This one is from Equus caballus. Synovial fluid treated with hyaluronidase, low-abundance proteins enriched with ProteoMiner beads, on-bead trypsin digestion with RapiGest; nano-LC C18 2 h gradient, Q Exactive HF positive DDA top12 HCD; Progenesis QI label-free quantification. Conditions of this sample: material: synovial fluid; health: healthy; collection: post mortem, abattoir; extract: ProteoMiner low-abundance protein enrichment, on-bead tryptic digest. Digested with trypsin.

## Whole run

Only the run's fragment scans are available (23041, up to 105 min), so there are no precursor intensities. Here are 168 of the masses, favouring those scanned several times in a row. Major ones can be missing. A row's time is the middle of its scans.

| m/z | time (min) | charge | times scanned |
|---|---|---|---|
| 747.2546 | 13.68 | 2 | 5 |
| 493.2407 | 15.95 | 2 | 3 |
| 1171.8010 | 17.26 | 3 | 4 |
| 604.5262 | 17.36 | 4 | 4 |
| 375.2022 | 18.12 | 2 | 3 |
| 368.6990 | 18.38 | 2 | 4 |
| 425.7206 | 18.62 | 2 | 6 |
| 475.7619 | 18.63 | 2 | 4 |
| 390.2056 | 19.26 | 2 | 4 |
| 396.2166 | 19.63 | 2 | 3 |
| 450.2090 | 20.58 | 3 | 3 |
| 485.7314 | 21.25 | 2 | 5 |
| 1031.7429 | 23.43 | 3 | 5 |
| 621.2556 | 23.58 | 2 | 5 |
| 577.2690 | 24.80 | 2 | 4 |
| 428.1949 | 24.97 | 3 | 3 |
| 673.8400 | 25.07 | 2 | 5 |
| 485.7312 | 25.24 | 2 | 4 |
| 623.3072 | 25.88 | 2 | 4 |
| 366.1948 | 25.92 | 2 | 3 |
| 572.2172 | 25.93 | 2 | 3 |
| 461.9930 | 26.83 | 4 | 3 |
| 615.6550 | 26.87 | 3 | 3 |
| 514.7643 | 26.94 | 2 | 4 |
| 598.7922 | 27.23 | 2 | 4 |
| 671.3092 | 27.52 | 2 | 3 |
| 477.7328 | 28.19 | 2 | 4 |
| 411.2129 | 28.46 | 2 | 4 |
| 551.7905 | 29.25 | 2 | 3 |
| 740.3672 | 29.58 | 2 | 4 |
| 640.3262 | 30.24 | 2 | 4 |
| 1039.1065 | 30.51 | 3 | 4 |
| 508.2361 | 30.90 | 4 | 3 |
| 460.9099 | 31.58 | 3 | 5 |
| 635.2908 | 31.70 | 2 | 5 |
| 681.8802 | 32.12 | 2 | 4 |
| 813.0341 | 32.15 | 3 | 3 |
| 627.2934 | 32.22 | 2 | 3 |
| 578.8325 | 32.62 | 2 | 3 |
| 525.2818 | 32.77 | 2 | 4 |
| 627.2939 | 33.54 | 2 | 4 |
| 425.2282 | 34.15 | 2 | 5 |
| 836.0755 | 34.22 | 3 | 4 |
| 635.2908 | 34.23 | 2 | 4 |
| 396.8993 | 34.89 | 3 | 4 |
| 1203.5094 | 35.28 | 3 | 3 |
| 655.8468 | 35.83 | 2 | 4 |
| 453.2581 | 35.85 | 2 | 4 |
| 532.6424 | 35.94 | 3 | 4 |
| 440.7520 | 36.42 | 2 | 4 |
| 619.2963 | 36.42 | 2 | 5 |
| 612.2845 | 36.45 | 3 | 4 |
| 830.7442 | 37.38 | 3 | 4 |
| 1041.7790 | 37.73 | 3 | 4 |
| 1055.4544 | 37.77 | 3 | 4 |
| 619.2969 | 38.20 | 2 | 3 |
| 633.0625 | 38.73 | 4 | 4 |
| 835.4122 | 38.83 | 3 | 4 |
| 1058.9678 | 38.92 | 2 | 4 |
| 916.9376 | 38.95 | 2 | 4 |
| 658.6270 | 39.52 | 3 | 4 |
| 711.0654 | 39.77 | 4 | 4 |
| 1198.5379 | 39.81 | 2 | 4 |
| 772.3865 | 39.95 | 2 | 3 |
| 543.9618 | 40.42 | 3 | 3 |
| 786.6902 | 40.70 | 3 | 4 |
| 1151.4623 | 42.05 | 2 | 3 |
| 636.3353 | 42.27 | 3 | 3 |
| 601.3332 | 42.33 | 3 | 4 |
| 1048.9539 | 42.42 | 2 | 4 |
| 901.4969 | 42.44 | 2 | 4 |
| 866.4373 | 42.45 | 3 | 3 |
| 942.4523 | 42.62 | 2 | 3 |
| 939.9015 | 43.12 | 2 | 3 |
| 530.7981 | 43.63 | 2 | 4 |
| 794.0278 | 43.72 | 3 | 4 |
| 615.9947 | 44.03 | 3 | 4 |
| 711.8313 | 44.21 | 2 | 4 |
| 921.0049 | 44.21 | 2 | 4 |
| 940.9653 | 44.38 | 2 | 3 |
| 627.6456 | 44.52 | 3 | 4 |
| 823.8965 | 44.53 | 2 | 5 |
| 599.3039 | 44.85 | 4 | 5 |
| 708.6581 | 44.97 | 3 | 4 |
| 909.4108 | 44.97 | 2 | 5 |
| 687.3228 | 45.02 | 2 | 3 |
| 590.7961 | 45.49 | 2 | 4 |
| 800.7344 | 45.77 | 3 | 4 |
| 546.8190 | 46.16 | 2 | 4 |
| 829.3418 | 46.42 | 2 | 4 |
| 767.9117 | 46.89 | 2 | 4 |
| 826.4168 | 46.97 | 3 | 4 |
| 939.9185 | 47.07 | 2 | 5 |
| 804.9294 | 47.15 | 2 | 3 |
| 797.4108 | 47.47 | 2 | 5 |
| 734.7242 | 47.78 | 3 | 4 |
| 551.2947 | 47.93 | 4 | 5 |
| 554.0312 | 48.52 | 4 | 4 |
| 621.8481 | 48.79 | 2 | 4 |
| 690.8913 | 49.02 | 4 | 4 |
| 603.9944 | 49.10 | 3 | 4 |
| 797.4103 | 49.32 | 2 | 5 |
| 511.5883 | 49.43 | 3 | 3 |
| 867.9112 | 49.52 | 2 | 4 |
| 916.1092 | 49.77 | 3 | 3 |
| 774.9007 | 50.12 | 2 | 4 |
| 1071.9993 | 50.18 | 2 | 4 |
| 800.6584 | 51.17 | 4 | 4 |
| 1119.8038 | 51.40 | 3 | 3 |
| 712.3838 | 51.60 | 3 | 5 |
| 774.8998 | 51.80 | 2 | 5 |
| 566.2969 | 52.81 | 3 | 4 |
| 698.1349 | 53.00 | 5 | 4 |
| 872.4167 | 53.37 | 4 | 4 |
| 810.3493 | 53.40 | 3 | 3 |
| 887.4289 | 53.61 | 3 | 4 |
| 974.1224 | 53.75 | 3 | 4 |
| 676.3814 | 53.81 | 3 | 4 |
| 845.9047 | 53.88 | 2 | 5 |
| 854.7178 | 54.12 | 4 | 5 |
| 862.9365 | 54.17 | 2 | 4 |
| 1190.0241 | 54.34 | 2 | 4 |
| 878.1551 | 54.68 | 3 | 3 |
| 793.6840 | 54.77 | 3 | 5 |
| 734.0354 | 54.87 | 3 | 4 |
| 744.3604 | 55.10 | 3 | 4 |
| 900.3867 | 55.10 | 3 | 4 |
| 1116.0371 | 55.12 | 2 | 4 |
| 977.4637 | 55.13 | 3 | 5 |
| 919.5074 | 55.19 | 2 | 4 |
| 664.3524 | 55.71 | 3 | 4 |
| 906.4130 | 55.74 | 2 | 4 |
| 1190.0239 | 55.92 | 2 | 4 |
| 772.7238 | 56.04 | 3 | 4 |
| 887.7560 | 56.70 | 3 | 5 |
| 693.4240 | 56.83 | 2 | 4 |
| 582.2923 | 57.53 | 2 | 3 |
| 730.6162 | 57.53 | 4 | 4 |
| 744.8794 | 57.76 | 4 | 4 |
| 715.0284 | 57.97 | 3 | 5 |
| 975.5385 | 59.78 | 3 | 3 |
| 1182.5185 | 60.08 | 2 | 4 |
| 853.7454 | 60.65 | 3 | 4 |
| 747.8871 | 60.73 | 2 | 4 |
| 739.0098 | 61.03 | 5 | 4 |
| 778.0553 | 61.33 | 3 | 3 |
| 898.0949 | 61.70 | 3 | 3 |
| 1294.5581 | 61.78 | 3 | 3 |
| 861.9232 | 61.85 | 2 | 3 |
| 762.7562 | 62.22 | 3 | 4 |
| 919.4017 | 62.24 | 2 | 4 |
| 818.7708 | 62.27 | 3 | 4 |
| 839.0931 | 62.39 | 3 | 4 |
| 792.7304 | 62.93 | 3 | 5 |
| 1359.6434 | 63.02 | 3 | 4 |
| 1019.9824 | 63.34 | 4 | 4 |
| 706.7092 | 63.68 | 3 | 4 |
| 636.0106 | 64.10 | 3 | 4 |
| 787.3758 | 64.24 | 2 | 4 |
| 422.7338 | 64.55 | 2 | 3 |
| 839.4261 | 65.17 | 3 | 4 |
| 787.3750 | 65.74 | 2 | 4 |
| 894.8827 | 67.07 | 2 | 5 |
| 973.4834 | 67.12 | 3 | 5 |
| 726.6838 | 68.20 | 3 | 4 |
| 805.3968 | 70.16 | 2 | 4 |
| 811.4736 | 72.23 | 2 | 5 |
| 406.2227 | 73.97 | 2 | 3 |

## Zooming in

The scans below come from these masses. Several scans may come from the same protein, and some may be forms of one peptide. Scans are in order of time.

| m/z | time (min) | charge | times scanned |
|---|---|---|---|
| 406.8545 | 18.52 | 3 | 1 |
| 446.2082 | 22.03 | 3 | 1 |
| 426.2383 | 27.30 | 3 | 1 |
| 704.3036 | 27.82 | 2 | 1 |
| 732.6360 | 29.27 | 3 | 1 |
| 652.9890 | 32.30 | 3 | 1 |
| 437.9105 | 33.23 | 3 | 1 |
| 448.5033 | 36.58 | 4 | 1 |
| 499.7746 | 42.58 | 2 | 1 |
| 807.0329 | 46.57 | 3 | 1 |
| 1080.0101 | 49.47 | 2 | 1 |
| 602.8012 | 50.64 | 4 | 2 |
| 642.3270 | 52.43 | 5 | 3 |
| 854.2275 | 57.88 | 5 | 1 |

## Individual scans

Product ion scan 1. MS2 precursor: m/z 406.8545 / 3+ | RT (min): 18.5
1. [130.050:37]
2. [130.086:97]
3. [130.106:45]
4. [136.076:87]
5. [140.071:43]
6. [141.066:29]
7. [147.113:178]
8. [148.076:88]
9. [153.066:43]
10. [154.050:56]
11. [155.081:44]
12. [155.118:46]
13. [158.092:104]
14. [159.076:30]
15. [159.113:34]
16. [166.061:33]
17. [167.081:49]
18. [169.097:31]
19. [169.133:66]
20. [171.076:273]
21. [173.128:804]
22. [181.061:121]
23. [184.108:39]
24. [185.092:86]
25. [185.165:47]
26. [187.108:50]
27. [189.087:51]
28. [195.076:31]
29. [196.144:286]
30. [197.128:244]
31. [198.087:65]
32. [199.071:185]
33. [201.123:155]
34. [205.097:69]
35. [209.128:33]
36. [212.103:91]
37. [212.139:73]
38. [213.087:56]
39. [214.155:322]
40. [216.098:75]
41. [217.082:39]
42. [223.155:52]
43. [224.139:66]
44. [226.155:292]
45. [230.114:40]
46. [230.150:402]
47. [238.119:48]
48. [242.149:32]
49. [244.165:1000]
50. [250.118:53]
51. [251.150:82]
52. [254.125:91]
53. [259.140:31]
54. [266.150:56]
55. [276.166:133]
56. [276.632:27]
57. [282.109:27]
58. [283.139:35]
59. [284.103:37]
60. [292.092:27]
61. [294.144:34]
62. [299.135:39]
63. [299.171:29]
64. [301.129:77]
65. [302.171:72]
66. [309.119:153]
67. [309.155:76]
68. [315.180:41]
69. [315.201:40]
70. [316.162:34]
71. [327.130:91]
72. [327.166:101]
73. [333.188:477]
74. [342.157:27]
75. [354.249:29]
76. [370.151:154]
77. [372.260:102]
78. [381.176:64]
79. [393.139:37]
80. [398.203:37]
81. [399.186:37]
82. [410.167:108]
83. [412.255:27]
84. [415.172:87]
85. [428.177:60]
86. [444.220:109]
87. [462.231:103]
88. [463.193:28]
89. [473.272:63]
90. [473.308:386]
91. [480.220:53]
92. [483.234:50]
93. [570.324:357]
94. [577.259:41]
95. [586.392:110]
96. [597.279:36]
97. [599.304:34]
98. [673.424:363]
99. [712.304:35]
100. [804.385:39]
Rank 1: [+57.0215]-GYHLNDEGTR - long shot, 30% or GYH[+57.0215]LNDEGTR - long shot, 10%
Ions assigned (top candidate): 276.17: y2, 333.19: y3, 462.23: y4, 577.26: y5, 804.39: y7, 415.17: b3, 158.09: y1-NH3, 259.14: y2-NH3, 315.18: y3-H2O, 316.16: y3-NH3, 444.22: y4-H2O, 463.19: b8-H2O++, 250.12: a2, 136.08: imm(Y)

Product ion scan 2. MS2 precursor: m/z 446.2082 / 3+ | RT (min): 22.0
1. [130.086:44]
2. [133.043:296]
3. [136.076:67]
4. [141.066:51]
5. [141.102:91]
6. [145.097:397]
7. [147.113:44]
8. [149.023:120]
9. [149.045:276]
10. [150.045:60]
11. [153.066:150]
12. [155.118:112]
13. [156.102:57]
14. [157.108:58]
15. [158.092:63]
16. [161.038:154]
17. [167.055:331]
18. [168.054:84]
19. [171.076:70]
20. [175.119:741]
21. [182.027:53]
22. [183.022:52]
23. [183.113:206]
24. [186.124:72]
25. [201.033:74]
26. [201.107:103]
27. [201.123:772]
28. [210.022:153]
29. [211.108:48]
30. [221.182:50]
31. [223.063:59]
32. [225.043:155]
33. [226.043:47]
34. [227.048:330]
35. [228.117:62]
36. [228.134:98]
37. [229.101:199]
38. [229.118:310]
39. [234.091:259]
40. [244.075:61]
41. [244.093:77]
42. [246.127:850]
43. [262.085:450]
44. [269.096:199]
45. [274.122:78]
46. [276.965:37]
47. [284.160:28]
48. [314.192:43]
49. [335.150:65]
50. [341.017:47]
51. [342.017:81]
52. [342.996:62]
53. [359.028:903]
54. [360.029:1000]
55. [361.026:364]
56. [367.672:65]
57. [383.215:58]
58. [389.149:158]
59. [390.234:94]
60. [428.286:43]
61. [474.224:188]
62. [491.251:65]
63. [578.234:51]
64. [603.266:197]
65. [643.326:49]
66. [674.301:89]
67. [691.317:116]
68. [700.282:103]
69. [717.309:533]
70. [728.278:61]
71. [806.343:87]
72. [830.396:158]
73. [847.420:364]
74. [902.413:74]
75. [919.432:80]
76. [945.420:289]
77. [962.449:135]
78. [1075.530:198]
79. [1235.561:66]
Rank 1: TC[+57.0215]IDINEC[+57.0215]RR - near certain, 99%
Ions assigned: 175.12: y1, 491.25: y3, 246.13: y3++, 367.67: y5++, 847.42: y6, 962.45: y7, 1075.53: y8, 1235.56: y9, 262.09: b2, 157.11: y1-H2O, 158.09: y1-NH3, 314.19: y2-NH3, 474.22: y3-NH3, 603.27: y4-NH3, 830.40: y6-NH3, 945.42: y7-NH3, 244.08: b2-H2O, 234.09: a2, 389.15: internal C[+57.0215]ID, 133.04: imm(C(cam))

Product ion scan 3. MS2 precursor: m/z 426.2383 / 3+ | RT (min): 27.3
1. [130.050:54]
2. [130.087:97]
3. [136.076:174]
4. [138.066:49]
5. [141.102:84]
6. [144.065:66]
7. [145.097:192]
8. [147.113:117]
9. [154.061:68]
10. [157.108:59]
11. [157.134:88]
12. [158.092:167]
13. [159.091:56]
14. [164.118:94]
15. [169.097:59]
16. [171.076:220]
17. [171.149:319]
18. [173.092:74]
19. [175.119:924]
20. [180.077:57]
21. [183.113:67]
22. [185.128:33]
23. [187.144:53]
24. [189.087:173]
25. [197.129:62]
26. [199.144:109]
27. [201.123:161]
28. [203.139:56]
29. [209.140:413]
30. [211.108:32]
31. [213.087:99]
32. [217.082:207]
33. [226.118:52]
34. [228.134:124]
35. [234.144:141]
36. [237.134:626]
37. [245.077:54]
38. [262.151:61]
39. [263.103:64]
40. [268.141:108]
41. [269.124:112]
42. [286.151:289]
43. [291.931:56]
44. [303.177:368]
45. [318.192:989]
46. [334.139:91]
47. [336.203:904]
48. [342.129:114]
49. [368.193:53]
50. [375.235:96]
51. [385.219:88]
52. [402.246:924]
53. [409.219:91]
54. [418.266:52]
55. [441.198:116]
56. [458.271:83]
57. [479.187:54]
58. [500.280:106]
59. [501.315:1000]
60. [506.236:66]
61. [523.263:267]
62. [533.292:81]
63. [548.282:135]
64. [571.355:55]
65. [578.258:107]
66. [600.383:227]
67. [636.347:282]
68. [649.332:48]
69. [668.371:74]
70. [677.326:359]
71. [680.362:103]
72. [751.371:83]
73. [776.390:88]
Rank 1: HVVPN[+0.9840]EVVVQR - very likely, 95%
Ions assigned: 175.12: y1, 303.18: y2, 402.25: y3, 501.32: y4, 600.38: y5, 237.13: b2, 336.20: b3, 548.28: b5, 677.33: b6, 776.39: b7, 157.11: y1-H2O, 158.09: y1-NH3, 286.15: y2-NH3, 385.22: y3-NH3, 318.19: b3-H2O, 209.14: a2, 649.33: a6, 171.15: internal VV-CO, 197.13: internal VP, 199.14: internal VV, 213.09: internal PN[+0.9840], 217.08: internal N[+0.9840]E-CO, 228.13: internal VQ, 245.08: internal N[+0.9840]E, 342.13: internal PN[+0.9840]E, 441.20: internal VPN[+0.9840]E

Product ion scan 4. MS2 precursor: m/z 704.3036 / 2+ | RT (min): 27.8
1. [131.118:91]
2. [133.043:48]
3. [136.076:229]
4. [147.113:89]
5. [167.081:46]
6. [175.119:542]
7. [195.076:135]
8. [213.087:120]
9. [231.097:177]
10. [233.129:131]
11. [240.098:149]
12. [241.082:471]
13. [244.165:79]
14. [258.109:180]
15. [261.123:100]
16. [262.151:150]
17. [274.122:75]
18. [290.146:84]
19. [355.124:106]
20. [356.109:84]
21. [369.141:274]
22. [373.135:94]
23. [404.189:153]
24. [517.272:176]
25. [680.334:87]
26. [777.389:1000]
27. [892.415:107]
Rank 1: EEQEDPYLNDR - very likely, 95%
Ions assigned: 175.12: y1, 290.15: y2, 404.19: y3, 517.27: y4, 680.33: y5, 777.39: y6, 892.42: y7, 241.08: b2-H2O, 369.14: b3-H2O, 231.10: a2, 213.09: internal DP, 233.13: internal PY-CO, 240.10: internal EQ-H2O, 258.11: internal EQ, 261.12: internal PY, 355.12: internal QED-H2O, 373.14: internal QED, 136.08: imm(Y)

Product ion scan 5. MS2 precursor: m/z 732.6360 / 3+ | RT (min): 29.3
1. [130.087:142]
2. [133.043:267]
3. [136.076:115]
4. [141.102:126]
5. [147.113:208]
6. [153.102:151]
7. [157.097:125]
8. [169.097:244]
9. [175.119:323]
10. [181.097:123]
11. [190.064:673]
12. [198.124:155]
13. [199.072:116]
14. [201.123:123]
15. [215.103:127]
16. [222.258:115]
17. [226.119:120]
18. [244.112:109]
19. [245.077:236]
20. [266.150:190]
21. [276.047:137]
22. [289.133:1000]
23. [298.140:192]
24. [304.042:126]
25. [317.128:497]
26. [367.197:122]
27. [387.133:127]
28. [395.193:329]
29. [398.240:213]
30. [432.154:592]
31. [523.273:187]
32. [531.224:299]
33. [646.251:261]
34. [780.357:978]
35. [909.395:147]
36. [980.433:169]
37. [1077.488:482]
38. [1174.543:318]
Rank 1: [+57.0215]-C[+57.0215]VDVDEC[+57.0215]SPPAEPC[+57.0215]GPGHR - likely, 75%
Ions assigned: 175.12: y1, 523.27: y5, 780.36: y7, 909.40: y8, 980.43: y9, 1077.49: y10, 1174.54: y11, 317.13: b2, 432.15: b3, 531.22: b4, 646.25: b5, 190.06: a1, 289.13: a2, 141.10: internal PA-CO, 169.10: internal PA, 215.10: internal VD, 245.08: internal DE, 266.15: internal PPA, 298.14: internal PAE, 387.13: internal EPC[+57.0215], 395.19: internal PPAE, 133.04: imm(C(cam))

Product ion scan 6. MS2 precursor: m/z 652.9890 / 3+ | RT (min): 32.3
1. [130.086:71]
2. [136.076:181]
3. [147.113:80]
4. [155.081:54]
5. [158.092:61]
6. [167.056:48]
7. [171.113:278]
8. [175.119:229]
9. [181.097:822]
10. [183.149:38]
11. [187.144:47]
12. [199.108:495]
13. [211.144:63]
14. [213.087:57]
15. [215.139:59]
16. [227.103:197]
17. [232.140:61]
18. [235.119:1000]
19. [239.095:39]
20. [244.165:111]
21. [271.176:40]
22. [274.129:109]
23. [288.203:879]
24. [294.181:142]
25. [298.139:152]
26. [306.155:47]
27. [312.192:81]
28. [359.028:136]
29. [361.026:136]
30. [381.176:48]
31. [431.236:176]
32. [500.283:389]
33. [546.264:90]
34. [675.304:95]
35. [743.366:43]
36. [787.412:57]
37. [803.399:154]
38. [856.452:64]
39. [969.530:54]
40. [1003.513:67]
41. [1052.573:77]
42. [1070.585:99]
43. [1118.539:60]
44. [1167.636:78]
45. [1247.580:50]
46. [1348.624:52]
Rank 1: PTLPEATEDTVKEDAANR - near certain, 99%
Ions assigned: 175.12: y1, 431.24: y4, 546.26: y5, 675.30: y6, 803.40: y7, 1003.51: y9, 1118.54: y10, 1247.58: y11, 1348.62: y12, 199.11: b2, 312.19: b3, 158.09: y1-NH3, 181.10: b2-H2O, 294.18: b3-H2O, 171.11: a2, 298.14: internal PEA

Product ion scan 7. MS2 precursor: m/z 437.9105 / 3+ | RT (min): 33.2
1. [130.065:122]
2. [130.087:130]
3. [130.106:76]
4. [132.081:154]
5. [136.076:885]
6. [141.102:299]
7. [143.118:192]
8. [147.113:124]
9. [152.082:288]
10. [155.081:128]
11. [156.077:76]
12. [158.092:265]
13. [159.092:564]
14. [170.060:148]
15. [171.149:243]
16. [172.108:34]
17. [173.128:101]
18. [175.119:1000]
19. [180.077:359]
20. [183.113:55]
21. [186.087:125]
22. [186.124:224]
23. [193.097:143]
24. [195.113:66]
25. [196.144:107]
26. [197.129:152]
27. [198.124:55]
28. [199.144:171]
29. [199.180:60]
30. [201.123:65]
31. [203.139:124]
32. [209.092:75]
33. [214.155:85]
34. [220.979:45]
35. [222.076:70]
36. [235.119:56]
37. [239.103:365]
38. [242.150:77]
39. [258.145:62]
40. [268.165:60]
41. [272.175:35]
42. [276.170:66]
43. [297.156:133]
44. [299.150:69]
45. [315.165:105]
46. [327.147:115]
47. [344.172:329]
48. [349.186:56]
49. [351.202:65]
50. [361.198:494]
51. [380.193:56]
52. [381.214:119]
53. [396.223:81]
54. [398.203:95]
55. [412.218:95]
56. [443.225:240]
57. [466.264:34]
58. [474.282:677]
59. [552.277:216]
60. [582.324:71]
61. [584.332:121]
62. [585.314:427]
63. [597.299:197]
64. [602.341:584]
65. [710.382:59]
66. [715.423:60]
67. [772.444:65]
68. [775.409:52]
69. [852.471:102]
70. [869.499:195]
Rank 1: [+57.0215]-AGKEPGLQIWR - likely, 70%
Ions assigned: 175.12: y1, 361.20: y2, 474.28: y3, 602.34: y4, 715.42: y5, 772.44: y6, 869.50: y7, 186.09: b2, 443.23: b4, 597.30: b6, 299.15: b6++, 710.38: b7, 344.17: y2-NH3, 584.33: y4-H2O, 585.31: y4-NH3, 852.47: y7-NH3, 297.16: b3-NH3, 158.09: a2, 155.08: internal PG, 186.12: internal GK, 214.16: internal LQ-CO, 242.15: internal LQ, 258.15: internal KE, 268.17: internal PGL, 315.17: internal GKE, 396.22: internal PGLQ, 412.22: internal GKEP, 159.09: imm(W)

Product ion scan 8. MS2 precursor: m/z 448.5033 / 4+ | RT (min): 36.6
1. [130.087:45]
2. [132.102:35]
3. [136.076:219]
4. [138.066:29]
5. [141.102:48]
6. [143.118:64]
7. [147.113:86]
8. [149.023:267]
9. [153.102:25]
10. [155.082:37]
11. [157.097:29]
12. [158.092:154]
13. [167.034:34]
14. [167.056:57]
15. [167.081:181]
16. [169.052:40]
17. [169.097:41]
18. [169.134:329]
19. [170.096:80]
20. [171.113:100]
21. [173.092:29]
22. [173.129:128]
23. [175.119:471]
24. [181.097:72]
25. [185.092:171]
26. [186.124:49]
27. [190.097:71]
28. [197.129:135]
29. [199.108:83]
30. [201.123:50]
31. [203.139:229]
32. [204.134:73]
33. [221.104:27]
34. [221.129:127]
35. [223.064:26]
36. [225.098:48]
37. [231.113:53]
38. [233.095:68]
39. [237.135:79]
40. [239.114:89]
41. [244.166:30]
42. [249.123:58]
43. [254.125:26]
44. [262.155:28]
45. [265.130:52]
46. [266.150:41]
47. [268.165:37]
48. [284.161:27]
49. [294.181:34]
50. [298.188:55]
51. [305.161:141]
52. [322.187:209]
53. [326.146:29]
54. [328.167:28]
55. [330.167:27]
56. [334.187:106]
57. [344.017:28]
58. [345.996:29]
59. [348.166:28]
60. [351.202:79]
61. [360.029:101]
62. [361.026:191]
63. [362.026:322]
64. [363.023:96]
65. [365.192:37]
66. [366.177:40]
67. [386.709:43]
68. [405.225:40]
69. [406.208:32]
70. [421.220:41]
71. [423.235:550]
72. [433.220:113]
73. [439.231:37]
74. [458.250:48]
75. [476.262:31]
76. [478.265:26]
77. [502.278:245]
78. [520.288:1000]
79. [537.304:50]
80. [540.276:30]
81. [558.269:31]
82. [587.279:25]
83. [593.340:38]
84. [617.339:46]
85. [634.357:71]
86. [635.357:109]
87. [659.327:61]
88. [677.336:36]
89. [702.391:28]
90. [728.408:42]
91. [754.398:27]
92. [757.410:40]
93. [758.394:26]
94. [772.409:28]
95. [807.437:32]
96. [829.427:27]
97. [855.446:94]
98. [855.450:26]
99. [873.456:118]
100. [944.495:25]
Rank 1: PVHTISHTVVSLPTFR - near certain, 99%
Ions assigned: 175.12: y1, 322.19: y2, 423.24: y3, 520.29: y4, 197.13: b2, 334.19: b3, 635.36: b6, 772.41: b7, 386.71: b7++, 873.46: b8, 158.09: y1-NH3, 305.16: y2-NH3, 405.23: y3-H2O, 406.21: y3-NH3, 502.28: y4-H2O, 702.39: y6-H2O, 617.34: b6-H2O, 754.40: b7-H2O, 855.45: b8-H2O, 169.13: a2, 171.11: internal PT-CO, 173.13: internal IS-CO, 181.10: internal PT-H2O, 199.11: internal PT, 201.12: internal IS, 221.10: internal HT-H2O, 221.13: internal TF-CO, 225.10: internal SH, 231.11: internal TF-H2O, 237.14: internal VH, 239.11: internal HT, 249.12: internal TF, 326.15: internal SHT, 439.23: internal HTIS

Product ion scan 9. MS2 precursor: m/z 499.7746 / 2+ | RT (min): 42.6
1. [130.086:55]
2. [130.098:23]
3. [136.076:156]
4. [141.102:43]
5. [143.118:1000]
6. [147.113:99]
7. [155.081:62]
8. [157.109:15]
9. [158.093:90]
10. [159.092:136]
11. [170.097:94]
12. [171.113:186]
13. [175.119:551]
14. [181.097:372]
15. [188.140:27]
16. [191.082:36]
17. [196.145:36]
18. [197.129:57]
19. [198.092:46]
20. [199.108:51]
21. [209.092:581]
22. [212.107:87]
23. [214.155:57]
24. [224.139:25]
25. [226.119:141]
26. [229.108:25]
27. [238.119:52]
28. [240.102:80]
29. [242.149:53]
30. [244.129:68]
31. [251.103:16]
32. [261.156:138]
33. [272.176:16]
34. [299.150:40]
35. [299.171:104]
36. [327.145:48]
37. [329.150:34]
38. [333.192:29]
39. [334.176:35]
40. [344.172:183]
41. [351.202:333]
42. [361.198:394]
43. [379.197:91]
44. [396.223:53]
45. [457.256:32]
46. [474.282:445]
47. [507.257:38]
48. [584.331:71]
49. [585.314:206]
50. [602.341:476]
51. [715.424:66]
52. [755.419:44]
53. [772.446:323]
Rank 1: EPGLQIWR - near certain, 99%
Ions assigned: 175.12: y1, 361.20: y2, 474.28: y3, 602.34: y4, 715.42: y5, 772.45: y6, 157.11: y1-H2O, 158.09: y1-NH3, 344.17: y2-NH3, 457.26: y3-NH3, 584.33: y4-H2O, 585.31: y4-NH3, 755.42: y6-NH3, 209.09: b2-H2O, 379.20: b4-H2O, 507.26: b5-H2O, 199.11: a2, 143.12: internal GL-CO, 155.08: internal PG, 171.11: internal GL, 214.16: internal LQ-CO, 242.15: internal LQ, 299.17: internal GLQ, 396.22: internal PGLQ, 159.09: imm(W)

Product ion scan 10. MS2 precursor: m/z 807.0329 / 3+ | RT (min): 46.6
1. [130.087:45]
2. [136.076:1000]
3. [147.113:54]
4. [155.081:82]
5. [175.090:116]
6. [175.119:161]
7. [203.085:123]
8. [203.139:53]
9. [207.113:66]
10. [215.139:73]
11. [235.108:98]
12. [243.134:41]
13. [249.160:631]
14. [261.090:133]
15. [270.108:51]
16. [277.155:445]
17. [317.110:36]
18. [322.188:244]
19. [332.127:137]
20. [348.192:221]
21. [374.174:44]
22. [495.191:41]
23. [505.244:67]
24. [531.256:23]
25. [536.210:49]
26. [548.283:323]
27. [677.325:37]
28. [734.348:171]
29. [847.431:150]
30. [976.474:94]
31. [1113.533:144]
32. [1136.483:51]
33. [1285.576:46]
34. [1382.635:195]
Rank 1: IYAMEISDNPGDHELGEPEFR - near certain, 99%
Ions assigned: 175.12: y1, 322.19: y2, 548.28: y4, 677.33: y5, 734.35: y6, 847.43: y7, 976.47: y8, 1113.53: y9, 1285.58: y11, 1382.64: y12, 277.16: b2, 348.19: b3, 531.26: y4-NH3, 249.16: a2, 155.08: internal PG, 175.09: internal AM-CO, 203.09: internal AM, 207.11: internal YA-CO, 215.14: internal EI-CO, 235.11: internal YA, 243.13: internal EI, 261.09: internal ME, 270.11: internal PGD, 317.11: internal SDN, 332.13: internal AME, 374.17: internal MEI, 495.19: internal YAME, 536.21: internal PGDHE, 136.08: imm(Y)

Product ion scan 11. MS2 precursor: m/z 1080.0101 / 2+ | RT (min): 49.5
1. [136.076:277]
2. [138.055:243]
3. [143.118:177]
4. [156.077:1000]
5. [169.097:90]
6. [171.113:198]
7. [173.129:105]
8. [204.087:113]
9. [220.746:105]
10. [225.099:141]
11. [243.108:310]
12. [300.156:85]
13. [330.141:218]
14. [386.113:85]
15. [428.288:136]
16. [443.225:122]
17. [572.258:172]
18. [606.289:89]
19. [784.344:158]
Rank 1: NWRDPDQTEGLGLAYLSSH - very likely, 90%
Ions assigned: 156.08: y1, 243.11: y2, 330.14: y3, 443.23: y4, 606.29: y5, 572.26: b4, 784.34: b6, 225.10: y2-H2O, 143.12: internal GL-CO, 171.11: internal GL, 300.16: internal EGL, 136.08: imm(Y)

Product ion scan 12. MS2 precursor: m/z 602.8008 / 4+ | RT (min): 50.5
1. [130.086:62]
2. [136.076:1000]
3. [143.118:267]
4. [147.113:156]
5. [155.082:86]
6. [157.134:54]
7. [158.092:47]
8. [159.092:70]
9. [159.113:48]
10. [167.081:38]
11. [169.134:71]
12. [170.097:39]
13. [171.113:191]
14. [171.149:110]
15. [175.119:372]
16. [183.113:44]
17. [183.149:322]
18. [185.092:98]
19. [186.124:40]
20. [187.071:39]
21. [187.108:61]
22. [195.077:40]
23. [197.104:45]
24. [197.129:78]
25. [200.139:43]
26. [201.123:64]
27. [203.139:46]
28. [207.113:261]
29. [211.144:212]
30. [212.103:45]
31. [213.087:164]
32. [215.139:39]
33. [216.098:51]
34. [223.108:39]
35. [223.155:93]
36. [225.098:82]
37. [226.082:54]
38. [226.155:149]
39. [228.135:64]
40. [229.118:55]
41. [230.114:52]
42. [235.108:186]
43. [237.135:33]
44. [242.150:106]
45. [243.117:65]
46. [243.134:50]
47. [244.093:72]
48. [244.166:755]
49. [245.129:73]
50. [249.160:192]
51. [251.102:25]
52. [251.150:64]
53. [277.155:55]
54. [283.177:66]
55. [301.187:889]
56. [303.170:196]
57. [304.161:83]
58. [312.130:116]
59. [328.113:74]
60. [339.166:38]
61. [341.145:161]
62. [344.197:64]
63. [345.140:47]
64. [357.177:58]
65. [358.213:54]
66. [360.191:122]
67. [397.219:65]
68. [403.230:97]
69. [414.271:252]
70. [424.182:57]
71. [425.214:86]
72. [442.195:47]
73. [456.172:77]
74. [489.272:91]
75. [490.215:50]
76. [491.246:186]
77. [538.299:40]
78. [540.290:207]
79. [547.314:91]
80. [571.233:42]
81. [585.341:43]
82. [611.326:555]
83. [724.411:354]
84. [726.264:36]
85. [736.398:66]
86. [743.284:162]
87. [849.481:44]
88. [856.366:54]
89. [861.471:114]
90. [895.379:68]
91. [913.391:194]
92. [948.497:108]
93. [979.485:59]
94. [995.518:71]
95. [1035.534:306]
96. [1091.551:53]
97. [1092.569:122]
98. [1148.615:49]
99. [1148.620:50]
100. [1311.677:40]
Rank 1: DPDQTEGLGLAYLSSHIAHVER - near certain, 99%
Ions assigned: 175.12: y1, 304.16: y2, 403.23: y3, 540.29: y4, 611.33: y5, 724.41: y6, 861.47: y7, 948.50: y8, 1035.53: y9, 1148.62: y10, 1311.68: y11, 213.09: b2, 328.11: b3, 456.17: b4, 743.28: b7, 856.37: b8, 913.39: b9, 158.09: y1-NH3, 195.08: b2-H2O, 726.26: b7-NH3, 895.38: b9-H2O, 185.09: a2, 228.14: internal GLG, 242.15: internal GLA, 312.13: internal SSH, 341.15: internal PDQ, 345.14: internal DQT, 357.18: internal EGLG, 425.21: internal LSSH, 442.20: internal PDQT, 571.23: internal PDQTE, 136.08: imm(Y)

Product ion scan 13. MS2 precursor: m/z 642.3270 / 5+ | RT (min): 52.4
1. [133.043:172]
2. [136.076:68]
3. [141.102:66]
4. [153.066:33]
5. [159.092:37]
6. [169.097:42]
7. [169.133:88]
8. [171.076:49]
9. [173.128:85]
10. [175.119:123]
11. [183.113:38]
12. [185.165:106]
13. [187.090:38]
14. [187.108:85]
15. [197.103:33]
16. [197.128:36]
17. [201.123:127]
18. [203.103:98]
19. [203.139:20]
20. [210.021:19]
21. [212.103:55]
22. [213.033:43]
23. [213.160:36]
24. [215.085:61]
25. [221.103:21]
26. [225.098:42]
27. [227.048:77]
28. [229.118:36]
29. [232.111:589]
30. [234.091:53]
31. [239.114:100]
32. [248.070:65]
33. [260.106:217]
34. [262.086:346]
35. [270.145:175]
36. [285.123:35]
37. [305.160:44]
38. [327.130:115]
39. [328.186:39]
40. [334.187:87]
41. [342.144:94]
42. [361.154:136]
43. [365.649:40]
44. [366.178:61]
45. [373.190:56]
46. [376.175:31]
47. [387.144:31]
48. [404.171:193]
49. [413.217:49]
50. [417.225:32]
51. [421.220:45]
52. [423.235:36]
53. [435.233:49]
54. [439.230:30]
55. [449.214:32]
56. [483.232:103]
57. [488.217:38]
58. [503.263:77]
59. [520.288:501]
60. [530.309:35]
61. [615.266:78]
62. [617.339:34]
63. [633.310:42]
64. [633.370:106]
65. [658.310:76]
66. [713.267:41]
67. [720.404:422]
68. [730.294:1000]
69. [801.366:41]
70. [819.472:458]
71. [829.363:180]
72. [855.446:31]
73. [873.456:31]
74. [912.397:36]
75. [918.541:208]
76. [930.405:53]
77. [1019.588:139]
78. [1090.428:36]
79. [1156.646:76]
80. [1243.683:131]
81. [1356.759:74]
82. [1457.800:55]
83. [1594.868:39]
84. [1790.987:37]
Compared with scan 8, this peptide measures about 1416.61 Da heavier. Shared peaks include that scan's y1, y3 and y4.
Rank 1: SC[+57.0215]RPNDVTC[+57.0215]VLDPVHTISHTVVSLPTFR - near certain, 99%
Ions assigned: 175.12: y1, 423.24: y3, 520.29: y4, 633.37: y5, 720.40: y6, 819.47: y7, 918.54: y8, 1019.59: y9, 1156.65: y10, 1243.68: y11, 1356.76: y12, 1457.80: y13, 1594.87: y14, 1790.99: y16, 248.07: b2, 404.17: b3, 615.27: b5, 730.29: b6, 365.65: b6++, 829.36: b7, 930.41: b8, 305.16: y2-NH3, 503.26: y4-NH3, 387.14: b3-NH3, 713.27: b6-NH3, 912.40: b8-H2O, 376.18: a3, 801.37: a7, 169.10: internal VS-H2O, 169.13: internal PV-CO, 173.13: internal VT-CO, 183.11: internal VT-H2O, 185.17: internal VL-CO, 187.11: internal VS, 197.10: internal SH-CO, 197.13: internal PV, 201.12: internal VT, 212.10: internal PN, 213.16: internal VL, 221.10: internal HT-H2O, 225.10: internal SH, 229.12: internal LD, 232.11: internal C[+57.0215]V-CO, 234.09: internal TC[+57.0215]-CO, 239.11: internal HT, 260.11: internal C[+57.0215]V, 262.09: internal TC[+57.0215], 327.13: internal PND, 328.19: internal VLD, 334.19: internal PVH, 361.15: internal VTC[+57.0215], 373.19: internal C[+57.0215]VL, 435.23: internal PVHT, 439.23: internal HTIS, 449.21: internal DPVH, 483.23: internal RPND, 488.22: internal C[+57.0215]VLD, 133.04: imm(C(cam))

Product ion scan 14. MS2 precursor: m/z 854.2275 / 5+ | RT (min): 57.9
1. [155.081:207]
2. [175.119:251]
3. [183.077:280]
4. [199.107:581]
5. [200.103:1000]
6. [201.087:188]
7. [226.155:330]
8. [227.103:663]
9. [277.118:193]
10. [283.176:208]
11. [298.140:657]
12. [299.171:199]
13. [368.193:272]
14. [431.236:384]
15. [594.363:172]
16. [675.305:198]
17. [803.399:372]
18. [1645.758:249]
Relative to scan 6, this peptide measures about 2310.16 Da heavier. The peaks in common include that scan's y1, y4, y6 and y7.
Rank 1: AQVSVFEEGAEPEAMLQVLGPKPTLPEATEDTVKEDAANR - toss-up, 60%
Ions assigned: 175.12: y1, 431.24: y4, 675.31: y6, 803.40: y7, 1645.76: y15, 200.10: b2, 299.17: b3, 183.08: b2-NH3, 368.19: b4-H2O, 155.08: internal GP, 199.11: internal PT, 201.09: internal AE, 226.16: internal PK, 227.10: internal EP, 277.12: internal FE, 283.18: internal GPK, 298.14: internal AEP

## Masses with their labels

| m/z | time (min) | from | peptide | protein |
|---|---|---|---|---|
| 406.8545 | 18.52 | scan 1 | [+57.0215]-GYHLNDEGTR (only a guess) | FBLN1, if the peptide is right |
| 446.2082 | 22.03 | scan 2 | TC[+57.0215]IDINEC[+57.0215]RR | FBLN1 |
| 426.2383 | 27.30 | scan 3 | HVVPN[+0.9840]EVVVQR | GSN |
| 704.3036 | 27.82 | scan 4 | EEQEDPYLNDR | FBLN1 |
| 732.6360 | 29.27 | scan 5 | [+57.0215]-C[+57.0215]VDVDEC[+57.0215]SPPAEPC[+57.0215]GPGHR (uncertain) | FBLN1, if the peptide is right |
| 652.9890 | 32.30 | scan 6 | PTLPEATEDTVKEDAANR | GSN |
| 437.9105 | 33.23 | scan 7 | [+57.0215]-AGKEPGLQIWR (uncertain) | GSN, if the peptide is right |
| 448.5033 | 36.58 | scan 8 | PVHTISHTVVSLPTFR | FBLN1 |
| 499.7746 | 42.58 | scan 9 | EPGLQIWR | GSN |
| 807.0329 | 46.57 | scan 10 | IYAMEISDNPGDHELGEPEFR | AEBP1 |
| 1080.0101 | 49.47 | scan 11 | NWRDPDQTEGLGLAYLSSH | GSN |
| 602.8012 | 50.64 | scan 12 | DPDQTEGLGLAYLSSHIAHVER | GSN |
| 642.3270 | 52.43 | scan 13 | SC[+57.0215]RPNDVTC[+57.0215]VLDPVHTISHTVVSLPTFR | FBLN1 |
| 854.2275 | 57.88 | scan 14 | AQVSVFEEGAEPEAMLQVLGPKPTLPEATEDTVKEDAANR (uncertain) | GSN, if the peptide is right |

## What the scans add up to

- Scans 2, 4, 8 and 13: 4 peptides of Fibulin-1 (FBLN1, A0A3Q2GXX5). These scans cover residues 171-181, 398-407 and 582-609 of its 705 residues. Scans 1 and 5 may belong here too.
- Scans 3, 6, 9, 11 and 12: 5 peptides of Gelsolin (GSN, Q28372). These scans cover residues 14-21, 127-137, 227-244 and 344-368 of its 731 residues. Scans 7 and 14 may belong here too.